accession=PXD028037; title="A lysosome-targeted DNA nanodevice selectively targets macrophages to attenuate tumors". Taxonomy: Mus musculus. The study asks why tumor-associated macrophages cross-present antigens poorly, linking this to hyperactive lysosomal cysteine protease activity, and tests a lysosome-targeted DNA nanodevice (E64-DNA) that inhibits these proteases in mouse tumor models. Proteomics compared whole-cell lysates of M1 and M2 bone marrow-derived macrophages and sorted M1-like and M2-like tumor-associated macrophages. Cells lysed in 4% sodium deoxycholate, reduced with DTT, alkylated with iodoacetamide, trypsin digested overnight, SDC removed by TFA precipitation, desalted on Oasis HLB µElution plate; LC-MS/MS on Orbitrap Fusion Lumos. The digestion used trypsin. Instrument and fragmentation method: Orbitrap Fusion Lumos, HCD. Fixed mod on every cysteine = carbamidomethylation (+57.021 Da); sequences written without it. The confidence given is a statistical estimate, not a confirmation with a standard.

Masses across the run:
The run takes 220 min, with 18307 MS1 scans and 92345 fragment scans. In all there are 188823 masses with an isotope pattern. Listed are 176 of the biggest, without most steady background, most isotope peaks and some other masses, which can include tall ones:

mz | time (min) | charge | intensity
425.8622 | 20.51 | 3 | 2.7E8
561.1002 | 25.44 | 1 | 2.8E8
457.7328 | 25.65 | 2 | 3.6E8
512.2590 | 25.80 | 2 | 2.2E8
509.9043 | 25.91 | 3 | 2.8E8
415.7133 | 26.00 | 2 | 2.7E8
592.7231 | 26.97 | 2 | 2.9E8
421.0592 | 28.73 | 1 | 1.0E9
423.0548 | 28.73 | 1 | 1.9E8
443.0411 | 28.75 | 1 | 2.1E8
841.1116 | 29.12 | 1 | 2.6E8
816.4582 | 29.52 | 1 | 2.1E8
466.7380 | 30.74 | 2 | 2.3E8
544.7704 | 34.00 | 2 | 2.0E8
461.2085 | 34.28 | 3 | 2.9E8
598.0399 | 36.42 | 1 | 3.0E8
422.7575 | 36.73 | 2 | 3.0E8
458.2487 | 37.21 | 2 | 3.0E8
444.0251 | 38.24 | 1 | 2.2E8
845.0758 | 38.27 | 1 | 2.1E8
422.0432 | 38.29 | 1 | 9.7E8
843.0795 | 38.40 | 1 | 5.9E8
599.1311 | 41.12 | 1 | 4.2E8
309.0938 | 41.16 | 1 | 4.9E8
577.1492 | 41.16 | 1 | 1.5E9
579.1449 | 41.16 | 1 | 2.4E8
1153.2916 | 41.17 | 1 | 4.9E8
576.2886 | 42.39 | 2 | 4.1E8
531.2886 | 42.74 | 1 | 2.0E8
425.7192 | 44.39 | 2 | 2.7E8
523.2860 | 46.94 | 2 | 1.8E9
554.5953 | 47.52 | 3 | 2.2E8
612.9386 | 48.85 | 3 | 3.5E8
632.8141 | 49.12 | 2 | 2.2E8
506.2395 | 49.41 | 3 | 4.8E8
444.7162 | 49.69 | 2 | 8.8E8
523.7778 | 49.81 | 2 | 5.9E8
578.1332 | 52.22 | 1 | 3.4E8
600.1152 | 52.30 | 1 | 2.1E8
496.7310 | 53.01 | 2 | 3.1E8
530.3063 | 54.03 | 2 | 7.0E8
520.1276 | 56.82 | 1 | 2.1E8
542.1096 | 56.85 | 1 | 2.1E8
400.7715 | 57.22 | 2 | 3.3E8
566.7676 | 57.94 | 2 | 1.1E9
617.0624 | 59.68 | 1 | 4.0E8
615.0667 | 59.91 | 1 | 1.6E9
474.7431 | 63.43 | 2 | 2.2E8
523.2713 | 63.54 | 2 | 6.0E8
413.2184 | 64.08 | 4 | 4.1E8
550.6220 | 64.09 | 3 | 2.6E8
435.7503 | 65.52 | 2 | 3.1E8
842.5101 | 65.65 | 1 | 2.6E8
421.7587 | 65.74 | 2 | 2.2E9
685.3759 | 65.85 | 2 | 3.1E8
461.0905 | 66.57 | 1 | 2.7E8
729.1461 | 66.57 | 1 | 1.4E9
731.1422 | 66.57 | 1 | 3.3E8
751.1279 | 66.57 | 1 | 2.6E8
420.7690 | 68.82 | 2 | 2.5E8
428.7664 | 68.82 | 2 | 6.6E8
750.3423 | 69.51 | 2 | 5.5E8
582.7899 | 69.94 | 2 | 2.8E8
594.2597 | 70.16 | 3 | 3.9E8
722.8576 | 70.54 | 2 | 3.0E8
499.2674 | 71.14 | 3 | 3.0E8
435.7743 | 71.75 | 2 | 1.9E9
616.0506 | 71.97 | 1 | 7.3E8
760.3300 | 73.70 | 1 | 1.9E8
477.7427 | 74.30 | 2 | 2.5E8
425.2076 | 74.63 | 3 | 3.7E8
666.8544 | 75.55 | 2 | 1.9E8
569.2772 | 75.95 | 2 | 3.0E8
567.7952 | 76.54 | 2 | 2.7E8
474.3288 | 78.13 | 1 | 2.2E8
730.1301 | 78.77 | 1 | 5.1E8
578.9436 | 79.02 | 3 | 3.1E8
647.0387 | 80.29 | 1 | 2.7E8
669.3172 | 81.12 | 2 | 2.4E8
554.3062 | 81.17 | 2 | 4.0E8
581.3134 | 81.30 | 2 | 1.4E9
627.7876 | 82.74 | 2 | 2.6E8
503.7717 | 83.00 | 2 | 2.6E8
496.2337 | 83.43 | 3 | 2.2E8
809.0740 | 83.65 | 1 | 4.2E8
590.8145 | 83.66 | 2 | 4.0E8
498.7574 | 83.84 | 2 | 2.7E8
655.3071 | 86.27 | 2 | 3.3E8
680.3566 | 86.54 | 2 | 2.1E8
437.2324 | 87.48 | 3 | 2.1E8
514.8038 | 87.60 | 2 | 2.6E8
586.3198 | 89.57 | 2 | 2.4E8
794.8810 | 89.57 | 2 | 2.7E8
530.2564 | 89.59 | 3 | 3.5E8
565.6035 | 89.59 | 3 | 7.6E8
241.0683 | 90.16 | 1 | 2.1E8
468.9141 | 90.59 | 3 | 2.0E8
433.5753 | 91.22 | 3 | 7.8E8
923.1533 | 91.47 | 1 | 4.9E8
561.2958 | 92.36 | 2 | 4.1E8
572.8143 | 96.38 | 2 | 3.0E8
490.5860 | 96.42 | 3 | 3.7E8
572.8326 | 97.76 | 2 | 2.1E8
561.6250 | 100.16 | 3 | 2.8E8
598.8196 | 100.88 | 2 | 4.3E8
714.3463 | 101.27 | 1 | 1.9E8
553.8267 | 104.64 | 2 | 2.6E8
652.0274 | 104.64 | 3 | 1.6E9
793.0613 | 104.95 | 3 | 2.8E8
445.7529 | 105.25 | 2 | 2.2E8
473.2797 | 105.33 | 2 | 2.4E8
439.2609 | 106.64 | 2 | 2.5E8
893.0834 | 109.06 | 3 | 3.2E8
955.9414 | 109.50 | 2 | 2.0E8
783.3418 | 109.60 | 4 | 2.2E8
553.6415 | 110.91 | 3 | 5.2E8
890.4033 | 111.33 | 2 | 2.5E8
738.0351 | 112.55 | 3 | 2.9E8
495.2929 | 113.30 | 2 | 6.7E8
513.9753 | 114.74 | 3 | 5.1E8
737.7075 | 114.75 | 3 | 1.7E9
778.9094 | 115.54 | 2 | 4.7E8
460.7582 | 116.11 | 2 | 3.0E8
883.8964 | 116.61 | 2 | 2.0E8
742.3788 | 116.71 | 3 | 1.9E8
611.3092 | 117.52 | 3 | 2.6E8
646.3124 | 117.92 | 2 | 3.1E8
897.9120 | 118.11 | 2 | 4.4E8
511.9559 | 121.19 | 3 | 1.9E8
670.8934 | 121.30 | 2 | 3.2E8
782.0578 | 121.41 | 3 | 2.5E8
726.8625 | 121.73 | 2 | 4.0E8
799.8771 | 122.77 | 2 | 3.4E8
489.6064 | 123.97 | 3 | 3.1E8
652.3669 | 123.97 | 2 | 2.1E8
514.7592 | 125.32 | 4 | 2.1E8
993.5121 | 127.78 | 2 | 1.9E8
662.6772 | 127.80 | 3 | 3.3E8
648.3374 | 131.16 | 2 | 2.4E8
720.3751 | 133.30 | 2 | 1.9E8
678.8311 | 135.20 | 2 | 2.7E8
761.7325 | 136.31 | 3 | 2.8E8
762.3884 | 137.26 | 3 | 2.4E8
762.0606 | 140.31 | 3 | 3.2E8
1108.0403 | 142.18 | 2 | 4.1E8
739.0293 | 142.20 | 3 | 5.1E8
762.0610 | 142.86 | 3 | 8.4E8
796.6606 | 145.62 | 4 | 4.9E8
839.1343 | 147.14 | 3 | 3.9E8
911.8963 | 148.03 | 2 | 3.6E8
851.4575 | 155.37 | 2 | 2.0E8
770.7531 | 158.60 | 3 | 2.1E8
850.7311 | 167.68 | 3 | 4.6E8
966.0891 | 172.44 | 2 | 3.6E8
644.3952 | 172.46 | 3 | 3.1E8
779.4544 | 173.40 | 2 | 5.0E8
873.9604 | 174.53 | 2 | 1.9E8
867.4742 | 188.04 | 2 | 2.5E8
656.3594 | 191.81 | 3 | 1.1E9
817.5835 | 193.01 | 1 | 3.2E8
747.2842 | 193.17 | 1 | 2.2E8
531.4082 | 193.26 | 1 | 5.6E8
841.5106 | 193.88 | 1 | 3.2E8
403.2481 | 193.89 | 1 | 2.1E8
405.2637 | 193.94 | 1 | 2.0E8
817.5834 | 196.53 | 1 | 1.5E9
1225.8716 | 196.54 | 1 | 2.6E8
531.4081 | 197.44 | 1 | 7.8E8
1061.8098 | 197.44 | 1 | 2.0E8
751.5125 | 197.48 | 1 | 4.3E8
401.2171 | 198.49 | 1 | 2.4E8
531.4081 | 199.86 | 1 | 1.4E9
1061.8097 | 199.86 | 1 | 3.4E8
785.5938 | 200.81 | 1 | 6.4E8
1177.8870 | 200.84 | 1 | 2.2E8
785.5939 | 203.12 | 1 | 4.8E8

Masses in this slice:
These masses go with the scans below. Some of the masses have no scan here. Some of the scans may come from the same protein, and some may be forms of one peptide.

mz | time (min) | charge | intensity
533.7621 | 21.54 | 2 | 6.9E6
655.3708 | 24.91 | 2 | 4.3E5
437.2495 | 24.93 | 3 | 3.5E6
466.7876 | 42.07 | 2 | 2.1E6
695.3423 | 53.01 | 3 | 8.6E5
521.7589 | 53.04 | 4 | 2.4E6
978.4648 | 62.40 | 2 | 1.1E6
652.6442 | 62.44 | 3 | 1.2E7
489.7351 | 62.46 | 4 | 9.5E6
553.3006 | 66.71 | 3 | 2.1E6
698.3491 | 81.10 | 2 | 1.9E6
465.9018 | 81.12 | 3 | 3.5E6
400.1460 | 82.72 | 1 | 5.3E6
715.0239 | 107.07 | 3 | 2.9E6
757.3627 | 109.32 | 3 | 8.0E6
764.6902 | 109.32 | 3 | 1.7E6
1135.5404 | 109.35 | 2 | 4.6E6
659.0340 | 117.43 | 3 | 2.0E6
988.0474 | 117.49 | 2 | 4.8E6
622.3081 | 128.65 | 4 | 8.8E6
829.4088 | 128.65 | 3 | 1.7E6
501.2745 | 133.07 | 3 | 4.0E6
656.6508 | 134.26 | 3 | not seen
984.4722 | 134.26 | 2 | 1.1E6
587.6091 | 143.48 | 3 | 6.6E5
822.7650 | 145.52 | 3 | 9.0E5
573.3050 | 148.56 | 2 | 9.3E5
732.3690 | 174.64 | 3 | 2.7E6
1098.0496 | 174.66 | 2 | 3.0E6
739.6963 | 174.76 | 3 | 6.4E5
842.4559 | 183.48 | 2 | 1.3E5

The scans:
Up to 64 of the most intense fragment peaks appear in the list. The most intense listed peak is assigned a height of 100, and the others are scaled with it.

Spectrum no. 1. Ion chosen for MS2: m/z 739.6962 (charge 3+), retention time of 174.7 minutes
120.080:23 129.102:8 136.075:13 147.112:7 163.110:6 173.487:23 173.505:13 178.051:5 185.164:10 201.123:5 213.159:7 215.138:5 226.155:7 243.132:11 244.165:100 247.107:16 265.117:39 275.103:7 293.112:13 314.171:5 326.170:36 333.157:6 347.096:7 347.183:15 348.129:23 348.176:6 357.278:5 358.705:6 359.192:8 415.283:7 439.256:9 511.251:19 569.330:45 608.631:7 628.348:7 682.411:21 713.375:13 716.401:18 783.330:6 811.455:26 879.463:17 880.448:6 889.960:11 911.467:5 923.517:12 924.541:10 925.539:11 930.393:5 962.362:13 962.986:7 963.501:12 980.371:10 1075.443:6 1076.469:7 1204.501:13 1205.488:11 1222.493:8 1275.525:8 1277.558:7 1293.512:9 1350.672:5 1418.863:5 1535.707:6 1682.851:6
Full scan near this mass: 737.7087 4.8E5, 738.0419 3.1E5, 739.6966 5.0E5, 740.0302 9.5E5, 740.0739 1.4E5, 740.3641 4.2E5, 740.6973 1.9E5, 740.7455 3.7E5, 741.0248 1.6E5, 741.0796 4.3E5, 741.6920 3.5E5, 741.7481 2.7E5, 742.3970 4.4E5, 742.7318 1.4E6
First choice: EYFGQFGEIEAIELPIDPK with a sodium ion in place of a proton (+21.982 Da) (unlocalised) 90%
Source protein: Heterogeneous nuclear ribonucleoprotein A/B (Hnrnpab, Q99020)
Peak labels: y1 (147.112) | y2 (244.165) | y3 (359.192) | y5 (569.330) | y6 (682.411) | y7 (811.455) | y8 (924.541) | y17++ (962.986) | b2 (293.112) | b8 (980.371) | b10 (1222.493) | y1-H2O (129.102) | y2-H2O (226.155) | y16-H2O++ (880.448) | b2-H2O (275.103) | b8-H2O (962.362) | b9-H2O (1075.443) | b10-H2O (1204.501) | b10-NH3 (1205.488) | b11-H2O (1275.525) | a2 (265.117) | internal-IE-CO (215.138) | internal-IE (243.132) | internal-IEA (314.171) | internal-PID (326.170) | internal-FGQ (333.157) | internal-LPID (439.256) | immonium F (120.080) | immonium Y (136.075) | y8 iso1 (925.539)

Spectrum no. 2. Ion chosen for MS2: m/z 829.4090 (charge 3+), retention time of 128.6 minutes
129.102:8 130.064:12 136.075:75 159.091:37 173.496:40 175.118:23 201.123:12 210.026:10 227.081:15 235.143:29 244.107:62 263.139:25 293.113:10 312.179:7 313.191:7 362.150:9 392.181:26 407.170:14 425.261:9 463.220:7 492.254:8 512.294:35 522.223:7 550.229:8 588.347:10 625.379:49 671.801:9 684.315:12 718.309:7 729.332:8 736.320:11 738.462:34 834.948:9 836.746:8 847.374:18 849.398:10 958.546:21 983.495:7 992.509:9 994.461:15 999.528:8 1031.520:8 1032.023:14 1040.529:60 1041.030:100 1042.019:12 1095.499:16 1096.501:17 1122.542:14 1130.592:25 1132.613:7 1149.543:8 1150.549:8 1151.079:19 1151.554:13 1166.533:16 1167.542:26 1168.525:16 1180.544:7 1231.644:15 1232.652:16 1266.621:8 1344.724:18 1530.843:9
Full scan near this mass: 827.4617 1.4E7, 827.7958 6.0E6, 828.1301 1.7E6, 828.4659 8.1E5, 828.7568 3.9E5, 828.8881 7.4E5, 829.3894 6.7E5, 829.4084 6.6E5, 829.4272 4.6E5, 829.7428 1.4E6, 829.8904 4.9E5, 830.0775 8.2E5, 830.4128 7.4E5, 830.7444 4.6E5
First choice: WGYPGEEHSVLTGDGYILSIHR 99%
Source protein: Lysosomal acid lipase/cholesteryl ester hydrolase (Lipa, Q9Z0M5)
Peak labels: y1 (175.118) | y2 (312.179) | y3 (425.261) | y4 (512.294) | y5 (625.379) | y5++ (313.191) | y6 (738.462) | y8 (958.546) | y10 (1130.592) | y11 (1231.644) | y12 (1344.724) | y14 (1530.843) | y19++ (1040.529) | b2 (244.107) | b3 (407.170) | y18-NH3++ (983.495) | y19-H2O++ (1031.520) | y19-NH3++ (1032.023) | internal-LS (201.123) | internal-PGEEH (550.229) | immonium Y (136.075) | immonium W (159.091) | y19++ iso1 (1041.030) | y11 iso1 (1232.652)

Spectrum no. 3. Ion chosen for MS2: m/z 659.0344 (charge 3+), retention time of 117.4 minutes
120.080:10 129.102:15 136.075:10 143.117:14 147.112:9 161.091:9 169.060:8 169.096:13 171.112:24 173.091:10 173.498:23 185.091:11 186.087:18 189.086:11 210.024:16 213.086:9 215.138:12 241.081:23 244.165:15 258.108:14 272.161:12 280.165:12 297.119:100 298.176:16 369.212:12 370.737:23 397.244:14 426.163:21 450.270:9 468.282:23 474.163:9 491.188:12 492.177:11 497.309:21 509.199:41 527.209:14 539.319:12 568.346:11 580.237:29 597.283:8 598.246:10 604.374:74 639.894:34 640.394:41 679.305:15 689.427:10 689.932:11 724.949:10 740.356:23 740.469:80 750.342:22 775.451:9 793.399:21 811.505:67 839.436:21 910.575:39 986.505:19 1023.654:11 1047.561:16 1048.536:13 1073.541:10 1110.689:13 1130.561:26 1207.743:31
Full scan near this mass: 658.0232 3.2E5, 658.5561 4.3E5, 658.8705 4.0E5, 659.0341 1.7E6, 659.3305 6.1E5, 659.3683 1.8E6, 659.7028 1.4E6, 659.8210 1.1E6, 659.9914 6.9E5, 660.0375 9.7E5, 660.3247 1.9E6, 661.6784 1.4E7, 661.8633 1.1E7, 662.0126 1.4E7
First choice: (pyro)-QGQETAVAPSLVAPALSKPK 99%
Source protein: Microtubule-associated protein RP/EB family member 1 (Mapre1, Q61166)
Peak labels: y1 (147.112) | y2 (244.165) | y7 (740.469) | y7++ (370.737) | y8 (811.505) | y9 (910.575) | y10 (1023.654) | y11 (1110.689) | y12 (1207.743) | y12++ (604.374) | y13++ (639.894) | y14++ (689.427) | y15++ (724.949) | b2 (169.060) | b3 (297.119) | b4 (426.163) | b5 (527.209) | b6 (598.246) | y1-H2O (129.102) | b5-H2O (509.199) | b6-H2O (580.237) | b7-H2O (679.305) | b8-H2O (750.342) | internal-AV-CO (143.117) | internal-AP (169.096) | internal-AV (171.112) | internal-TA (173.091) | internal-PS (185.091) | internal-GQ (186.087) | internal-QE (258.108) | internal-TAV (272.161) | internal-PSL-H2O (280.165) | internal-PSL (298.176) | internal-APSL (369.212) | internal-PSLV (397.244) | internal-PSLVA (468.282) | internal-PALSK (497.309) | y13++ iso1 (640.394) | y14++ iso1 (689.932)
Probably mixed in: STGSFVGELMYK/2 at m/z 659.82, with b2 (189.086) | y7 (839.436) | y8 (986.505) | y9 (1073.541) | y10 (1130.561)

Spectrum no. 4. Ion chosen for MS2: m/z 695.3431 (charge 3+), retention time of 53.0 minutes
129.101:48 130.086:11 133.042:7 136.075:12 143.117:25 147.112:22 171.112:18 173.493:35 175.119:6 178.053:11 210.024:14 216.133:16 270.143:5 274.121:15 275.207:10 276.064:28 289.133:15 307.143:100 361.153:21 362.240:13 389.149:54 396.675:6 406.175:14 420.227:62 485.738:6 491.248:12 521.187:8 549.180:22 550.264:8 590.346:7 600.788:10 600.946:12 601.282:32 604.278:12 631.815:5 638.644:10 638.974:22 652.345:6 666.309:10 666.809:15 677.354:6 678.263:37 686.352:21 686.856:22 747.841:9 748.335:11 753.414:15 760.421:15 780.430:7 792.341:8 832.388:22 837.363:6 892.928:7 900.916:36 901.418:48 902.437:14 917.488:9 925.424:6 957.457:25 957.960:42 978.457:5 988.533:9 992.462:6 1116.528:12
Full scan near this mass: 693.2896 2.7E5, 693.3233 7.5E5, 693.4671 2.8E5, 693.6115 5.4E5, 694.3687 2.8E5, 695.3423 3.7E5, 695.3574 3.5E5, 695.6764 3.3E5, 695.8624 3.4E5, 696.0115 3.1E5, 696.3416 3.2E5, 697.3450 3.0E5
First choice: AVIHYRDDETMYVESKK 99%
Source protein: Actin-related protein 2/3 complex subunit 2 (Arpc2, Q9CVB6)
Peak labels: y1 (147.112) | y2 (275.207) | y3 (362.240) | y5 (590.346) | y6 (753.414) | y13++ (832.388) | y14++ (900.916) | y14+++ (600.946) | y15++ (957.457) | y15+++ (638.644) | b2 (171.112) | b8++ (485.738) | b9++ (550.264) | b10++ (600.788) | b11++ (666.309) | b12++ (747.841) | y1-H2O (129.101) | y1-NH3 (130.086) | a2 (143.117) | immonium Y (136.075) | b11++ iso1 (666.809) | y14++ iso1 (901.418) | y15++ iso1 (957.960)

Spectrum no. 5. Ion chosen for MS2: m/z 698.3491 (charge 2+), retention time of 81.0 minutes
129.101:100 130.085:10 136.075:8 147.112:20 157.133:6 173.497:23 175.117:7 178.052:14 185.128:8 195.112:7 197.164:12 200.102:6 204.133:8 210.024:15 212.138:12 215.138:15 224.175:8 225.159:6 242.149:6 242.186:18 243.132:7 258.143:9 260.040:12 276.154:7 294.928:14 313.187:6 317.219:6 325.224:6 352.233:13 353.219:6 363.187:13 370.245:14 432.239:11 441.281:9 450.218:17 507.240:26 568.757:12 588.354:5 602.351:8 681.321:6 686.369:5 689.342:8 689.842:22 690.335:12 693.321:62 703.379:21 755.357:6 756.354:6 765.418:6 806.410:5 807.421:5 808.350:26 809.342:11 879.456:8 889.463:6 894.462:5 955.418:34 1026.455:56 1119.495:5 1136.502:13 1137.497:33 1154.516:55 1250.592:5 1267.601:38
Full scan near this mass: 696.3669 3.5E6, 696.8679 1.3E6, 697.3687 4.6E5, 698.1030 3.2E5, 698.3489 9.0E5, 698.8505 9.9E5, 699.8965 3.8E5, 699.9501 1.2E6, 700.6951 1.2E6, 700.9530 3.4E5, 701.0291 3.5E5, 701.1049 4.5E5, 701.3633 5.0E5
First choice: KLQAFDWGSSEK 99%
Source protein: Lysosomal acid lipase/cholesteryl ester hydrolase (Lipa, Q9Z0M5)
Peak labels: y1 (147.112) | y2 (276.154) | y3 (363.187) | y4 (450.218) | y5 (507.240) | y6 (693.321) | y7 (808.350) | y8 (955.418) | y9 (1026.455) | y10 (1154.516) | y11 (1267.601) | b2 (242.186) | b3 (370.245) | b4 (441.281) | b5 (588.354) | b6 (703.379) | b7 (889.463) | y1-H2O (129.101) | y1-NH3 (130.085) | y2-H2O (258.143) | y10-H2O (1136.502) | y10-NH3 (1137.497) | y10-H2O++ (568.757) | y11-NH3 (1250.592) | b2-H2O (224.175) | b2-NH3 (225.159) | b3-H2O (352.233) | b3-NH3 (353.219) | parent-H2O++ (689.342) | parent-NH3++ (689.842) | internal-QA (200.102) | internal-LQ (242.149) | internal-LQA (313.187)

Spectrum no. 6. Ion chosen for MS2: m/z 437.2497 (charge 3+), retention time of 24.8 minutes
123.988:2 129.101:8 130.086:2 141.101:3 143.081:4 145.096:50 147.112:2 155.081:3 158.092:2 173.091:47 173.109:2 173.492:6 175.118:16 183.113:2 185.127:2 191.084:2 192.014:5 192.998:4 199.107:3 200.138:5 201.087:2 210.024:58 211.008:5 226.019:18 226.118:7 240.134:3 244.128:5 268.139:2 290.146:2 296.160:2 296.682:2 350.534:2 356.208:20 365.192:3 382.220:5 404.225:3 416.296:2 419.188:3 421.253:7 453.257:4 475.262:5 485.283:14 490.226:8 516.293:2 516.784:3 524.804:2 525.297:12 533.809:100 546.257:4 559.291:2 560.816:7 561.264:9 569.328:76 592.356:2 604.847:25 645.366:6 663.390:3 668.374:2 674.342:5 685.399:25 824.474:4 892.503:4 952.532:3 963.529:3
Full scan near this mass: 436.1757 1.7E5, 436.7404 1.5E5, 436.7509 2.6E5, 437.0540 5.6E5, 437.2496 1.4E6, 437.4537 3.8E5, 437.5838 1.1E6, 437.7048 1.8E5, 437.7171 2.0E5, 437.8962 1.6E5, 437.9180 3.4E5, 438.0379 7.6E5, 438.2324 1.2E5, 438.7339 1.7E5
First choice: TAAPQRPIATQR 99%
Source protein: Microtubule-associated protein RP/EB family member 1 (Mapre1, Q61166)
Peak labels: y1 (175.118) | y3 (404.225) | y4 (475.262) | y6 (685.399) | y7++ (421.253) | y8++ (485.283) | y9++ (533.809) | y9+++ (356.208) | y10++ (569.328) | y11++ (604.847) | b2 (173.091) | b3 (244.128) | y1-NH3 (158.092) | y6-NH3 (668.374) | y7-NH3 (824.474) | y8-NH3 (952.532) | y9-H2O++ (524.804) | y9-NH3++ (525.297) | y10-NH3++ (560.816) | b2-H2O (155.081) | b3-H2O (226.118) | a2 (145.096) | internal-AA (143.081) | internal-IA (185.127) | internal-AAP (240.134) | internal-PQR (382.220) | internal-APQR (453.257) | internal-PQRPI (592.356) | internal-PQRPIA (663.390)

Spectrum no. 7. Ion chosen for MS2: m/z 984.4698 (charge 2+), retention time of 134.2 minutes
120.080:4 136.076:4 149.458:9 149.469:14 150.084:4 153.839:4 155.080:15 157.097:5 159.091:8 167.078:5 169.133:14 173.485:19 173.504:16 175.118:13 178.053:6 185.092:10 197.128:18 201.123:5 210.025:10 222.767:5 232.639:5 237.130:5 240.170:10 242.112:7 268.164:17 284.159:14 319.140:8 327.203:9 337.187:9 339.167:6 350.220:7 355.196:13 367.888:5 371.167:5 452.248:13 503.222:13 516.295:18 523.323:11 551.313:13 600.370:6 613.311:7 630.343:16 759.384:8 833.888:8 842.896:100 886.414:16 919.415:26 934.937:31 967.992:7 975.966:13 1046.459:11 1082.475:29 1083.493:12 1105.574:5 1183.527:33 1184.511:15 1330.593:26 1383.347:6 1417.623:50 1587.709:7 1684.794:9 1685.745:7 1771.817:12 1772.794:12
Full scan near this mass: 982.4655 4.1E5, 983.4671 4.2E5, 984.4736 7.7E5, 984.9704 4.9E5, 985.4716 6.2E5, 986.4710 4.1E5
First choice: VPSPGISFTYCENPMIR 99%
Source protein: Plexin-B2 (Plxnb2, B2RXS4)
Peak labels: y1 (175.118) | y4 (516.295) | y5 (630.343) | y6 (759.384) | y7 (919.415) | y8 (1082.475) | y9 (1183.527) | y10 (1330.593) | y11 (1417.623) | y13 (1587.709) | y14 (1684.794) | y14++ (842.896) | y15 (1771.817) | y15++ (886.414) | y16++ (934.937) | b2 (197.128) | b3 (284.159) | b6 (551.313) | y5-NH3 (613.311) | y14-H2O++ (833.888) | a2 (169.133) | a6 (523.323) | parent-NH3++ (975.966) | internal-PG (155.080) | internal-PS-CO (157.097) | internal-PS (185.092) | internal-IS (201.123) | internal-SPG (242.112) | internal-PGI (268.164) | internal-PSPG (339.167) | internal-SPGI (355.196) | internal-PSPGI (452.248) | immonium F (120.080) | immonium Y (136.076)

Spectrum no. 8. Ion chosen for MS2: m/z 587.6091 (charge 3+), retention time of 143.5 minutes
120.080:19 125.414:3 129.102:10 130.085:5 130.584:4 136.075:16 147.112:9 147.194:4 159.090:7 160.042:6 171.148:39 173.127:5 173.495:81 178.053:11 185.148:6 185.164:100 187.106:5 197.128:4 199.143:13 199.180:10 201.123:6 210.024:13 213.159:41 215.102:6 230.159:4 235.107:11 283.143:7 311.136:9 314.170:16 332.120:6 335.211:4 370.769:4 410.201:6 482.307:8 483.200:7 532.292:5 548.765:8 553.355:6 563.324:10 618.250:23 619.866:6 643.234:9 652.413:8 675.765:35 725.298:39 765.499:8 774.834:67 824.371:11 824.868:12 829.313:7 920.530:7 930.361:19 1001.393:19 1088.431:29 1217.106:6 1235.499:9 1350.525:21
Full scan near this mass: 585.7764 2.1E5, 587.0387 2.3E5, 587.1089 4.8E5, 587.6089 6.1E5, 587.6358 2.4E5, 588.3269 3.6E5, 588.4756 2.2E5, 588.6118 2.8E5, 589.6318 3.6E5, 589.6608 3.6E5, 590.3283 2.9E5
First choice: not identified

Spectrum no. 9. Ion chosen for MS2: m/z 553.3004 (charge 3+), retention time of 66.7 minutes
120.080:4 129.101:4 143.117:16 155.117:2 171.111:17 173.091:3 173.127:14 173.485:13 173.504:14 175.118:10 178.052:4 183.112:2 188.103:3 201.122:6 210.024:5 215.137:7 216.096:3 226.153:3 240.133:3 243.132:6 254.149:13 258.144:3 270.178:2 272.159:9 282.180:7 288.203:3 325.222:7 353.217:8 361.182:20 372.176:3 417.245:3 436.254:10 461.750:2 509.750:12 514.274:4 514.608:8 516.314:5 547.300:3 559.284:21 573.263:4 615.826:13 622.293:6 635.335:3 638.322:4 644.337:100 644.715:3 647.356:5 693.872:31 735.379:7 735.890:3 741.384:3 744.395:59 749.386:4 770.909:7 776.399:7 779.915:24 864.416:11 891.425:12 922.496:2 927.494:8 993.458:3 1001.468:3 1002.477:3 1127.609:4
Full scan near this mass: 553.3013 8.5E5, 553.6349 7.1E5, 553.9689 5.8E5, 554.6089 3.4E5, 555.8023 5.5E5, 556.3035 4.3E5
First choice: VATVGLVTSTRPDGER 99%
Source protein: Plexin-B2 (Plxnb2, B2RXS4)
Peak labels: y1 (175.118) | y3 (361.182) | y5 (573.263) | y9++ (509.750) | y10++ (559.284) | y11++ (615.826) | y12++ (644.337) | y13++ (693.872) | y14++ (744.395) | y15++ (779.915) | b2 (171.111) | b3 (272.159) | y9-NH3 (1001.468) | y12-H2O++ (635.335) | y15-H2O++ (770.909) | b3-H2O (254.149) | b4-H2O (353.217) | a2 (143.117) | parent-H2O+++ (547.300) | internal-AT (173.091) | internal-TV-CO (173.127) | internal-TV-H2O (183.112) | internal-TV (201.122) | internal-TVG-H2O (240.133) | internal-TVG (258.144) | y9-NH3 iso1 (1002.477)
Probably mixed in: NTDEMVELR/2 at m/z 553.76, with b2 (216.096) | y2 (288.203) | y3 (417.245) | y4 (516.314) | y5 (647.356) | y6 (776.399) | y7 (891.425)

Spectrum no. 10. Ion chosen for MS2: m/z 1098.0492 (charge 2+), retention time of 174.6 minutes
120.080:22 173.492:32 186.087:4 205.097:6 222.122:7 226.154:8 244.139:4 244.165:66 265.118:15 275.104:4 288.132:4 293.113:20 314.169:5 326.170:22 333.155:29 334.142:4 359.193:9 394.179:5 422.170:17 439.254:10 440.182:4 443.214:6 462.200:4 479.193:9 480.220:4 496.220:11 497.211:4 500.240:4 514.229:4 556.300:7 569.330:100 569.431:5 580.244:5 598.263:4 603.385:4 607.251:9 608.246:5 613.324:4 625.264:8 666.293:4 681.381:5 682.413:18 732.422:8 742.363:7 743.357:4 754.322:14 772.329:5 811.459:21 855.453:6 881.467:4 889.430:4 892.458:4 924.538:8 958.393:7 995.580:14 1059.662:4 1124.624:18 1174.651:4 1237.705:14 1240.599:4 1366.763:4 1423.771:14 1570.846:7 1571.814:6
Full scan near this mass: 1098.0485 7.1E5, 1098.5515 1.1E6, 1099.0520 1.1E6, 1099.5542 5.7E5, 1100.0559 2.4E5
Relative to scan 1, this peptide measures about 21.98 Da lighter. The peaks in common include that scan's b2, y2, y3, y5, y6, y7 and y8. Shifted by that mass: that scan's b8 to 958.393.
First choice: EYFGQFGEIEAIELPIDPK 99%
Source protein: Heterogeneous nuclear ribonucleoprotein A/B (Hnrnpab, Q99020)
Peak labels: y2 (244.165) | y3 (359.193) | y5 (569.330) | y6 (682.413) | y7 (811.459) | y8 (924.538) | y9 (995.580) | y10 (1124.624) | y11 (1237.705) | y12 (1366.763) | y13 (1423.771) | y14 (1570.846) | b2 (293.113) | b3 (440.182) | b4 (497.211) | b5 (625.264) | b6 (772.329) | b8 (958.393) | y2-H2O (226.154) | b2-H2O (275.104) | b3-H2O (422.170) | b4-H2O (479.193) | b5-H2O (607.251) | b5-NH3 (608.246) | b6-H2O (754.322) | a2 (265.118) | internal-GQ (186.087) | internal-FG (205.097) | internal-IEA (314.169) | internal-PID (326.170) | internal-FGQ (333.155) | internal-FGE (334.142) | internal-LPID (439.254) | internal-EIEA (443.214) | internal-QFGE (462.200) | internal-YFGQ (496.220) | immonium F (120.080)

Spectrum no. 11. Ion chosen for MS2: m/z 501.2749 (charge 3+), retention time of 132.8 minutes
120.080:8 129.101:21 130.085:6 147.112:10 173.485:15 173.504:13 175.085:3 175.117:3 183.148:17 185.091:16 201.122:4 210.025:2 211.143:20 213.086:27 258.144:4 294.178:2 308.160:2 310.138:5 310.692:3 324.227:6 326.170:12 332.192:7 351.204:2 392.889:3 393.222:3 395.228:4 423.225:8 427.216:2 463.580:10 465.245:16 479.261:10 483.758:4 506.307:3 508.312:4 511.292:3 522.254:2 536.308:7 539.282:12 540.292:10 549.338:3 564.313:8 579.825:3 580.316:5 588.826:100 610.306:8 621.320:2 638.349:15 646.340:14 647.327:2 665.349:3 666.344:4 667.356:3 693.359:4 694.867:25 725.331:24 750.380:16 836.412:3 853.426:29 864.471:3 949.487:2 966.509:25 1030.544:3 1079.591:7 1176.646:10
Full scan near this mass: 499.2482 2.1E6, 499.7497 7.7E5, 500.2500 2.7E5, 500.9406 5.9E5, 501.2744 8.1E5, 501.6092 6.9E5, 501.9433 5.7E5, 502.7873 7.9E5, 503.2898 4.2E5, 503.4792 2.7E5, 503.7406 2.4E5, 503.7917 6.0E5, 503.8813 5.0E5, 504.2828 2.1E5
First choice: LPDPLLKDMFGQK 99%
Source protein: Lysosomal acid lipase/cholesteryl ester hydrolase (Lipa, Q9Z0M5)
Peak labels: y1 (147.112) | y3 (332.192) | y4 (479.261) | y5 (610.306) | y6 (725.331) | y7 (853.426) | y7++ (427.216) | y8 (966.509) | y8++ (483.758) | y9 (1079.591) | y10 (1176.646) | y10++ (588.826) | y10+++ (392.889) | y11++ (646.340) | y12++ (694.867) | y12+++ (463.580) | b2 (211.143) | b3 (326.170) | b4 (423.225) | b5 (536.308) | y1-H2O (129.101) | y1-NH3 (130.085) | y2-NH3 (258.144) | y8-NH3 (949.487) | y10-H2O++ (579.825) | y10-NH3++ (580.316) | b3-H2O (308.160) | a2 (183.148) | a4 (395.228) | a5 (508.312) | internal-PD-CO (185.091) | internal-PD (213.086) | internal-PDP (310.138) | internal-PLL (324.227) | immonium F (120.080) | y10+++ iso1 (393.222)

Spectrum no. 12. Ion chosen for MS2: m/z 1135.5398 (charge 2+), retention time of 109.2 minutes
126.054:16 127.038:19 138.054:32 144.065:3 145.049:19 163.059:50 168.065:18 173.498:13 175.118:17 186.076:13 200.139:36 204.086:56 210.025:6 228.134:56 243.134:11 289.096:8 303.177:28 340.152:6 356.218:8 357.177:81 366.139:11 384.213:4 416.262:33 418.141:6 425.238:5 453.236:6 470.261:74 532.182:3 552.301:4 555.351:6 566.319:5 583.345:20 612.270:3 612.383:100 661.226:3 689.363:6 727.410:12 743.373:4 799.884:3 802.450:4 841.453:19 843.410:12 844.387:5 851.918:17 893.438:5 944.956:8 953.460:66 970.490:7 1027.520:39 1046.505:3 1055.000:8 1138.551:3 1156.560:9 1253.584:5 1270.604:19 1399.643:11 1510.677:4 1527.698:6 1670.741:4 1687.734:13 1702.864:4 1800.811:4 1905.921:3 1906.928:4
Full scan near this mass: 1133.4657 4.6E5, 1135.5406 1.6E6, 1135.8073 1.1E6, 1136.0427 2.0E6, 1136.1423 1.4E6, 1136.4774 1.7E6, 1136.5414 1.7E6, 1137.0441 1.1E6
First choice: NIELICQENEGENDPVLQR 99%
Source protein: Microtubule-associated protein RP/EB family member 1 (Mapre1, Q61166)
Peak labels: y1 (175.118) | y2 (303.177) | y3 (416.262) | y5 (612.383) | y6 (727.410) | y7 (841.453) | y8 (970.490) | y9 (1027.520) | y10 (1156.560) | y11 (1270.604) | y12 (1399.643) | y13 (1527.698) | y14 (1687.734) | y15 (1800.811) | b2 (228.134) | b3 (357.177) | b4 (470.261) | b5 (583.345) | b6 (743.373) | y8-NH3 (953.460) | y10-H2O (1138.551) | y11-NH3 (1253.584) | y13-NH3 (1510.677) | b3-NH3 (340.152) | b4-NH3 (453.236) | b5-NH3 (566.319) | a2 (200.139) | a5 (555.351) | internal-IE (243.134) | internal-CQ (289.096) | internal-IEL (356.218) | internal-CQE (418.141) | internal-DPVL (425.238) | internal-CQEN (532.182)

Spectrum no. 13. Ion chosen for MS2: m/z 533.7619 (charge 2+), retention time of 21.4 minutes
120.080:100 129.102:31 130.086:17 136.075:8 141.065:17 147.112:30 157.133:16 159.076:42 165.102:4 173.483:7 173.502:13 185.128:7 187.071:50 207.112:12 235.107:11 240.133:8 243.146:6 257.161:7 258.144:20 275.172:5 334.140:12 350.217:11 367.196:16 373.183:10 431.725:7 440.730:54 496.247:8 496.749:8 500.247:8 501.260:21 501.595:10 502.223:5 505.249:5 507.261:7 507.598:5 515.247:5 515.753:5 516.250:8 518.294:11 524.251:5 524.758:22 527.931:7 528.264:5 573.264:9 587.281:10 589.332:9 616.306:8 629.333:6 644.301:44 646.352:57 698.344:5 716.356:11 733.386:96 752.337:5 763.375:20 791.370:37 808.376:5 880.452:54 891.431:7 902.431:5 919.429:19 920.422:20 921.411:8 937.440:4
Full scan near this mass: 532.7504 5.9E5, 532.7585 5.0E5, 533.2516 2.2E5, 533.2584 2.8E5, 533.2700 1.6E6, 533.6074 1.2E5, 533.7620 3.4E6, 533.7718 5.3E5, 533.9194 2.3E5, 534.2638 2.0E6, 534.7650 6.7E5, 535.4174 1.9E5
First choice: GEFSGANKEK 99%
Source protein: Thioredoxin (Txn, P10639)
Peak labels: y1 (147.112) | y4 (518.294) | y5 (589.332) | y6 (646.352) | y7 (733.386) | y7++ (367.196) | y8 (880.452) | y8++ (440.730) | y9++ (505.249) | b2 (187.071) | b3 (334.140) | b8 (791.370) | y1-H2O (129.102) | y1-NH3 (130.086) | y2-H2O (258.144) | y7-NH3 (716.356) | y8-H2O++ (431.725) | y9-H2O++ (496.247) | a2 (159.076) | a8 (763.375) | parent-H2O++ (524.758) | internal-FS-CO (207.112) | internal-FS (235.107) | internal-NK (243.146) | immonium F (120.080) | y9-H2O++ iso1 (496.749)

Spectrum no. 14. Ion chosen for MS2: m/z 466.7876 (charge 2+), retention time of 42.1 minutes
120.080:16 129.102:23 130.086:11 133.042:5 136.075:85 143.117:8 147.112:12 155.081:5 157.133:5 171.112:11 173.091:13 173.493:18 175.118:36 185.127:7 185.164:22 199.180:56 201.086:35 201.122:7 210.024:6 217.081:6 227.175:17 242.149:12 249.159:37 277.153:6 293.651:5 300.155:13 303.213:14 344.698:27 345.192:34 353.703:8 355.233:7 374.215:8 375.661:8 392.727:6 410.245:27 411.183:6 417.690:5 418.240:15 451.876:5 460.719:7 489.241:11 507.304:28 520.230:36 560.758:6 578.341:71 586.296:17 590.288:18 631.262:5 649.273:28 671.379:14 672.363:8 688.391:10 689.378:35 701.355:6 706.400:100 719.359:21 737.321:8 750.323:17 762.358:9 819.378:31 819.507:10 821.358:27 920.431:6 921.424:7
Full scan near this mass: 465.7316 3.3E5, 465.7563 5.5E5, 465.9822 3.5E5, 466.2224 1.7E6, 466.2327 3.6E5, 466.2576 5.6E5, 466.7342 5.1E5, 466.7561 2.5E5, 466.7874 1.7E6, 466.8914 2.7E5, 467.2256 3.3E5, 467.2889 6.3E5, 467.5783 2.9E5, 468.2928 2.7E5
First choice: ILQAGFKR 99%
Source protein: Microtubule-associated protein RP/EB family member 1 (Mapre1, Q61166)
Peak labels: y1 (175.118) | y2 (303.213) | y4 (507.304) | y5 (578.341) | y6 (706.400) | y6++ (353.703) | y7++ (410.245) | b2 (227.175) | b3 (355.233) | y6-NH3 (689.378) | y6-NH3++ (345.192) | a2 (199.180) | immonium F (120.080)
Probably mixed in: YLAEVACGDDRK/3 at m/z 466.22, with y1 (147.112) | b2 (277.153) | y3 (418.240) | y5 (590.288) | y6 (750.323) | y7 (821.358)

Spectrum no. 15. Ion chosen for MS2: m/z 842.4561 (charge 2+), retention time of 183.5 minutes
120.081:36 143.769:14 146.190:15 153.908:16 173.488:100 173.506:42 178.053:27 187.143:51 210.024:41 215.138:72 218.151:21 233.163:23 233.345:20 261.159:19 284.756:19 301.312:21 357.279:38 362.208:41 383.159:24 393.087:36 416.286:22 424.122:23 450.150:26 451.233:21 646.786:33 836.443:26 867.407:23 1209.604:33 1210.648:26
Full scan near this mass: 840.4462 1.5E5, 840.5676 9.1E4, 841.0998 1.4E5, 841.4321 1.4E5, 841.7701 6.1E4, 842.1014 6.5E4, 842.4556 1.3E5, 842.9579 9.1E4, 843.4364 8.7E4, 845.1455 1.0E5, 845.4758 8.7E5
First choice: TLFLELMEQYVVAK 90%
Source protein: Plexin-B2 (Plxnb2, B2RXS4)
Peak labels: y2 (218.151) | y4 (416.286) | y7 (836.443) | y10 (1209.604) | b2 (215.138) | b3 (362.208) | a2 (187.143) | immonium F (120.081)

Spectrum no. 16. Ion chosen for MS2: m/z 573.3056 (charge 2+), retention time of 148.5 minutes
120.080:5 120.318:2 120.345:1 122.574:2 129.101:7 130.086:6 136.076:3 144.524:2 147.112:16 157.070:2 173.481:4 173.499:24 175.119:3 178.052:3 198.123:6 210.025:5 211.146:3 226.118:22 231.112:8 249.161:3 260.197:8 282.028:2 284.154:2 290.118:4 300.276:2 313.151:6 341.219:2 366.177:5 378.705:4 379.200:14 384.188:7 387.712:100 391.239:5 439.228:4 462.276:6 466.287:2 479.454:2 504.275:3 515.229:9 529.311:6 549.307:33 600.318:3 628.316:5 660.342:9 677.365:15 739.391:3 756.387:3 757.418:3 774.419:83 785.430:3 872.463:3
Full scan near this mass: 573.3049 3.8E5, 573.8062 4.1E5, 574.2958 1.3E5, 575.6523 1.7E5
First choice: (pyro)-QFLPQSAMLK 99%
Source protein: Lysosomal acid lipase/cholesteryl ester hydrolase (Lipa, Q9Z0M5)
Peak labels: y1 (147.112) | y2 (260.197) | y3 (391.239) | y4 (462.276) | y5 (549.307) | y6 (677.365) | y7 (774.419) | y7++ (387.712) | y1-H2O (129.101) | y1-NH3 (130.086) | y6-NH3 (660.342) | y7-H2O++ (378.705) | y7-NH3++ (379.200) | a2 (231.112) | internal-PQ-CO (198.123) | internal-LP (211.146) | internal-PQ (226.118) | internal-SAM (290.118) | internal-PQS (313.151) | internal-PQSA (384.188) | internal-PQSAM (515.229) | internal-PQSAML (628.316) | immonium F (120.080)

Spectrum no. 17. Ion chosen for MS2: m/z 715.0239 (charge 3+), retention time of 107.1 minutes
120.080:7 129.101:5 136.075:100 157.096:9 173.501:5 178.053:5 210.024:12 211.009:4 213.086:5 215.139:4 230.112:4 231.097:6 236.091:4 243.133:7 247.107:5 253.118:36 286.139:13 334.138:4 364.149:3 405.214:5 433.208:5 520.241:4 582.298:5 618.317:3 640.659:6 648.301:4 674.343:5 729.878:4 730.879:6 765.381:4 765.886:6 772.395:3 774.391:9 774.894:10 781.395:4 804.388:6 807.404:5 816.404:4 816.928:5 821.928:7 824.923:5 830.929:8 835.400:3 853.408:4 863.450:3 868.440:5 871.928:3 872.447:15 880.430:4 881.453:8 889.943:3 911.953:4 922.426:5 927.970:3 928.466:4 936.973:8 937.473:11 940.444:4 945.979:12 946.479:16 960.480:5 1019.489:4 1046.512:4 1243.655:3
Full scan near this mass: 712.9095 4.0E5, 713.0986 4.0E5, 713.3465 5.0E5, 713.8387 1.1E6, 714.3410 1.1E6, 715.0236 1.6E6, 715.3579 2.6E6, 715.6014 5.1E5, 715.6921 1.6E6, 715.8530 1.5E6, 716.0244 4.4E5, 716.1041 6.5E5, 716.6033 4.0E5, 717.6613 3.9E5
First choice: VGEFSGANKEKLEASITEYA 99%
Source protein: Thioredoxin (Txn, P10639)
Peak labels: y2 (253.118) | b2 (157.096) | b3 (286.139) | b4 (433.208) | b5 (520.241) | b7 (648.301) | b10 (1019.489) | b14++ (730.879) | b15++ (774.391) | b16++ (830.929) | b17++ (881.453) | b18++ (945.979) | y3-H2O (364.149) | y11-H2O++ (618.317) | y14-H2O++ (774.894) | b15-H2O++ (765.381) | b15-NH3++ (765.886) | b16-H2O++ (821.928) | b17-H2O++ (872.447) | b18-H2O++ (936.973) | b18-NH3++ (937.473) | a2 (129.101) | a4 (405.214) | internal-TE-H2O (213.086) | internal-IT (215.139) | internal-TE (231.097) | internal-LE (243.133) | internal-GEF (334.138) | immonium F (120.080) | immonium Y (136.075) | b18++ iso1 (946.479)

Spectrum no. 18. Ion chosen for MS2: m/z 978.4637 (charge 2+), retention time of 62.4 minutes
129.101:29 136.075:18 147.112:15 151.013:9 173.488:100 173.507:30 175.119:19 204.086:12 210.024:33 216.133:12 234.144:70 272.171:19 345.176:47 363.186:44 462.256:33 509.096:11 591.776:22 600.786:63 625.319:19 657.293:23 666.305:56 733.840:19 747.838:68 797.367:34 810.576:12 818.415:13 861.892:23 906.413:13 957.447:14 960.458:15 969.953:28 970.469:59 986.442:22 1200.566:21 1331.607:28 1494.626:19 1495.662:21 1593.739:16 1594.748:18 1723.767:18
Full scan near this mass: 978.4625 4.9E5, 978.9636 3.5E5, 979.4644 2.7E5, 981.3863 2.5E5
Relative to scan 4, this peptide measures about 128.09 Da lighter. Shared peaks include scan 4's b10++, b11++, b12++ and y1. Shifted by that mass: scan 4's y3 to 234.144 (y2 here), y5 to 462.256 (y4 here), y6 to 625.319 (y5 here).
First choice: AVIHYRDDETMYVESK 90%
Source protein: Actin-related protein 2/3 complex subunit 2 (Arpc2, Q9CVB6)
Peak labels: y1 (147.112) | y2 (234.144) | y3 (363.186) | y4 (462.256) | y5 (625.319) | y8 (986.442) | b8 (970.469) | b10 (1200.566) | b10++ (600.786) | b11 (1331.607) | b11++ (666.305) | b12++ (747.838) | b13 (1593.739) | b13++ (797.367) | b14++ (861.892) | y1-H2O (129.101) | y2-H2O (216.133) | y3-H2O (345.176) | b10-H2O++ (591.776) | b11-H2O++ (657.293) | parent-NH3++ (969.953) | immonium Y (136.075) | b13 iso1 (1594.748)

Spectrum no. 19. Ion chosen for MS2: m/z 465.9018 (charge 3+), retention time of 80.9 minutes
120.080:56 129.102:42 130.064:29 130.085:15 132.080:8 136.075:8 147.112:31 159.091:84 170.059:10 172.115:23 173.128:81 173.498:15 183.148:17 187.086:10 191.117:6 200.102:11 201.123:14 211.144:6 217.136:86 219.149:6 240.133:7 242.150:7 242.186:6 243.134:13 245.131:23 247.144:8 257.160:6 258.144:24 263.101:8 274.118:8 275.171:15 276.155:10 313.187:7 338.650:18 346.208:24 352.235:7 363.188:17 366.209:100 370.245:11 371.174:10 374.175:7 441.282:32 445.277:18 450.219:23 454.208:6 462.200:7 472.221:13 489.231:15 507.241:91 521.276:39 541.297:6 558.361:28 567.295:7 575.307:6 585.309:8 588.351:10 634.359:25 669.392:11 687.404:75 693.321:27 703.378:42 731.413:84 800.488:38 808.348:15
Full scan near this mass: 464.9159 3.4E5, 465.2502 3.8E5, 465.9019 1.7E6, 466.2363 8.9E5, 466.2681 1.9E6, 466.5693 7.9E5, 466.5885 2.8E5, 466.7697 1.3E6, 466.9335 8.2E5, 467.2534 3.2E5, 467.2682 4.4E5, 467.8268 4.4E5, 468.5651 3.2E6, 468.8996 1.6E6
The same neutral mass as scan 5, at another charge and at about the same time. Recurring here: that scan's b6, y1, y2, y3, y4, y5, y6 and y7.
First choice: KLQAFDWGSSEK 99%
Source protein: Lysosomal acid lipase/cholesteryl ester hydrolase (Lipa, Q9Z0M5)
Peak labels: y1 (147.112) | y2 (276.155) | y3 (363.188) | y4 (450.219) | y5 (507.241) | y6 (693.321) | y7 (808.348) | b2 (242.186) | b3 (370.245) | b4 (441.282) | b5 (588.351) | b6 (703.378) | y1-H2O (129.102) | y1-NH3 (130.085) | y2-H2O (258.144) | y5-H2O (489.231) | y6-NH3++ (338.650) | b3-H2O (352.235) | internal-LQA (313.187) | internal-QAFD (462.200) | immonium F (120.080) | immonium W (159.091)

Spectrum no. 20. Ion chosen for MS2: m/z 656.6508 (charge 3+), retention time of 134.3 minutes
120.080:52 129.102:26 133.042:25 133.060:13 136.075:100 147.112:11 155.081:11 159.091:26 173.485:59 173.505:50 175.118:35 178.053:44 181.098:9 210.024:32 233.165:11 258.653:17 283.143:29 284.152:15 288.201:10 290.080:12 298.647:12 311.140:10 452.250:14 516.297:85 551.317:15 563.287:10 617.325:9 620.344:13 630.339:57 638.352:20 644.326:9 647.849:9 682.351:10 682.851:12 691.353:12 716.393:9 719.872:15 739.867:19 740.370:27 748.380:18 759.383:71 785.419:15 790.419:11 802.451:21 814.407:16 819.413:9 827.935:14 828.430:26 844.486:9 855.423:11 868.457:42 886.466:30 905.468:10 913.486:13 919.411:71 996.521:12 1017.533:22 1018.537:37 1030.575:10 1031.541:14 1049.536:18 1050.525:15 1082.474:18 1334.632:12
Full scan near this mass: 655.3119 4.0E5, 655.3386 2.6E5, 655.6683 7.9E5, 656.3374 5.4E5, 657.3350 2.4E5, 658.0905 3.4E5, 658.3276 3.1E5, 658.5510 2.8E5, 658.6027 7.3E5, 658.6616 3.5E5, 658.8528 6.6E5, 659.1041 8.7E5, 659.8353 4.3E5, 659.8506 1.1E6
Same neutral mass as scan 7, in a different charge state and at about the same time. Recurring here: scan 7's b6, y1, y4, y5, y6, y7 and y8.
First choice: VPSPGISFTYCENPMIR 98%
Source protein: Plexin-B2 (Plxnb2, B2RXS4)
Peak labels: y1 (175.118) | y2 (288.201) | y4 (516.297) | y4++ (258.653) | y5 (630.339) | y6 (759.383) | y7 (919.411) | y8 (1082.474) | b6 (551.317) | b7 (638.352) | b8 (785.419) | b9 (886.466) | b10 (1049.536) | b7-H2O (620.344) | b9-H2O (868.457) | internal-PG (155.081) | internal-CE (290.080) | internal-PSPGI (452.250) | immonium F (120.080) | immonium C(cam) (133.042) | immonium Y (136.075)

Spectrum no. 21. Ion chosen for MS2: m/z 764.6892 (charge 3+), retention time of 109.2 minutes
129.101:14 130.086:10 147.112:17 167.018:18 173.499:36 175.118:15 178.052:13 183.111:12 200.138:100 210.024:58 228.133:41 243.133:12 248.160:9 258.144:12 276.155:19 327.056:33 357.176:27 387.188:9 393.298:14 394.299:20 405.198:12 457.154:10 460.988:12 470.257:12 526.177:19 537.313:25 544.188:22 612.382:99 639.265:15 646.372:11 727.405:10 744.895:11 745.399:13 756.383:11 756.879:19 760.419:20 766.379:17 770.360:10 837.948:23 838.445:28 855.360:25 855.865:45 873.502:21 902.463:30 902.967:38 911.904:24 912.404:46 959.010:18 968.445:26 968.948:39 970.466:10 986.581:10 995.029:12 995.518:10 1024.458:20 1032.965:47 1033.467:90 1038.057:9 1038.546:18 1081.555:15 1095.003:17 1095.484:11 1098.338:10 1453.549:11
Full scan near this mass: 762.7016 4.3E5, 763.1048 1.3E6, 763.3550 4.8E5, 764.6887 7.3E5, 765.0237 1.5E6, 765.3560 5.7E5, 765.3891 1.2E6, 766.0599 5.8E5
First choice: NIELICQENEGENDPVLQR with a sodium ion in place of a proton (+21.982 Da); the site is not settled 40%
Source protein: Microtubule-associated protein RP/EB family member 1 (Mapre1, Q61166), if the peptide is right
Peak labels: y1 (175.118) | y5 (612.382) | y6 (727.405) | y14++ (855.360) | y15++ (911.904) | y16++ (968.445) | y17++ (1032.965) | b2 (228.133) | b3 (357.176) | b4 (470.257) | y17-NH3++ (1024.458) | a2 (200.138) | y14++ iso1 (855.865) | y15++ iso1 (912.404) | y16++ iso1 (968.948) | y17++ iso1 (1033.467)

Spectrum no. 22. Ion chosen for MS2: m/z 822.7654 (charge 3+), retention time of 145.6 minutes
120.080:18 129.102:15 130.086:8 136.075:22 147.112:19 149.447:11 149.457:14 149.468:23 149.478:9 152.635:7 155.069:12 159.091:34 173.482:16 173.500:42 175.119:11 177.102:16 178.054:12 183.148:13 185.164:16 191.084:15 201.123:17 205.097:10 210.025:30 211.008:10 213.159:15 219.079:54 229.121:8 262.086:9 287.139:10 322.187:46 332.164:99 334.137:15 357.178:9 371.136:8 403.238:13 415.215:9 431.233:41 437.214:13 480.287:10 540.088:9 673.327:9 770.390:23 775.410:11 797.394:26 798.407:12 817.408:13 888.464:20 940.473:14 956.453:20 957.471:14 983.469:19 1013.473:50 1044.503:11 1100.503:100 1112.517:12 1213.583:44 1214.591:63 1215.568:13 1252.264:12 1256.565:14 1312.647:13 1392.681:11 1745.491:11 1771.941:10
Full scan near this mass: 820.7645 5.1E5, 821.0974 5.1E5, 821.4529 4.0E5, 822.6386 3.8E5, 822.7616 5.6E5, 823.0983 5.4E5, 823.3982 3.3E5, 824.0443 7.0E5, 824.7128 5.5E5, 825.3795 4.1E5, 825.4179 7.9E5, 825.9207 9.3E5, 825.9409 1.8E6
First choice: unidentified

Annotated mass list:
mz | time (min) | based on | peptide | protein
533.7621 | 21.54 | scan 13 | GEFSGANKEK | Txn
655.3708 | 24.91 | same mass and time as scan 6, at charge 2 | TAAPQRPIATQR | Mapre1
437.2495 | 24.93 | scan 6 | TAAPQRPIATQR | Mapre1
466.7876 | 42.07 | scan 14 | ILQAGFKR | Mapre1
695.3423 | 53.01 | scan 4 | AVIHYRDDETMYVESKK | Arpc2
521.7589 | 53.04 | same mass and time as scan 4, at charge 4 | AVIHYRDDETMYVESKK | Arpc2
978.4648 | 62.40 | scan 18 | AVIHYRDDETMYVESK | Arpc2
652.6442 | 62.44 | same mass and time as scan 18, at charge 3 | AVIHYRDDETMYVESK | Arpc2
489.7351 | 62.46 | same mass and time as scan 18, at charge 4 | AVIHYRDDETMYVESK | Arpc2
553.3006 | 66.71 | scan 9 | VATVGLVTSTRPDGER | Plxnb2
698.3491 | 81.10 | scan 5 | KLQAFDWGSSEK | Lipa
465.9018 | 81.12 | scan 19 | KLQAFDWGSSEK | Lipa
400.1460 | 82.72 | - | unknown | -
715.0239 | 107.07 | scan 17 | VGEFSGANKEKLEASITEYA | Txn
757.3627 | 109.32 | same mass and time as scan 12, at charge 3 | NIELICQENEGENDPVLQR | Mapre1
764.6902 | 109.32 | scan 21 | NIELICQENEGENDPVLQR with a sodium ion in place of a proton (+21.982 Da); the site is not settled (only a guess) | Mapre1, if the peptide is right
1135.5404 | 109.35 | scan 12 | NIELICQENEGENDPVLQR | Mapre1
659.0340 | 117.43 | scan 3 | (pyro)-QGQETAVAPSLVAPALSKPK | Mapre1
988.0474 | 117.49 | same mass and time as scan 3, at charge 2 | (pyro)-QGQETAVAPSLVAPALSKPK | Mapre1
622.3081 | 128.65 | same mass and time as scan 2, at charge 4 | WGYPGEEHSVLTGDGYILSIHR | Lipa
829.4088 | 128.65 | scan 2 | WGYPGEEHSVLTGDGYILSIHR | Lipa
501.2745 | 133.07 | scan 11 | LPDPLLKDMFGQK | Lipa
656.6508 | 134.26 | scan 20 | VPSPGISFTYCENPMIR | Plxnb2
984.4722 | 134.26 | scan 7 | VPSPGISFTYCENPMIR | Plxnb2
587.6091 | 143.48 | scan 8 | unknown | -
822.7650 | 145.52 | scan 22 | unknown | -
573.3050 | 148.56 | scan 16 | (pyro)-QFLPQSAMLK | Lipa
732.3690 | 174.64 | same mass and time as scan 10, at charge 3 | EYFGQFGEIEAIELPIDPK | Hnrnpab
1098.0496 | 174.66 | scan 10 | EYFGQFGEIEAIELPIDPK | Hnrnpab
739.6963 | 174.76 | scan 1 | EYFGQFGEIEAIELPIDPK and a sodium ion in place of a proton (+21.982 Da), position not fixed by the fragments | Hnrnpab
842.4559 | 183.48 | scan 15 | TLFLELMEQYVVAK | Plxnb2

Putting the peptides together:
- Scans 2, 5, 11, 16 and 19: 4 peptides of Lysosomal acid lipase/cholesteryl ester hydrolase (Lipa, Q9Z0M5). These scans cover residues 42-63, 217-239 and 302-313 of its 397 residues.
- Scans 3, 6, 12 and 14: 4 peptides of Microtubule-associated protein RP/EB family member 1 (Mapre1, Q61166). These scans cover residues 77-84, 131-150, 157-168 and 223-241 of its 268 residues. Scan 21 may belong here too.
- Scans 4 and 18: 2 peptides of Actin-related protein 2/3 complex subunit 2 (Arpc2, Q9CVB6). These scans cover residues 142-158 of its 300 residues.
- Scans 7, 9, 15 and 20: 3 peptides of Plexin-B2 (Plxnb2, B2RXS4). These scans cover residues 151-166, 973-989 and 1375-1388 of its 1842 residues.
- Scans 13 and 17: 2 peptides of Thioredoxin (Txn, P10639). These scans cover residues 86-105 of its 105 residues.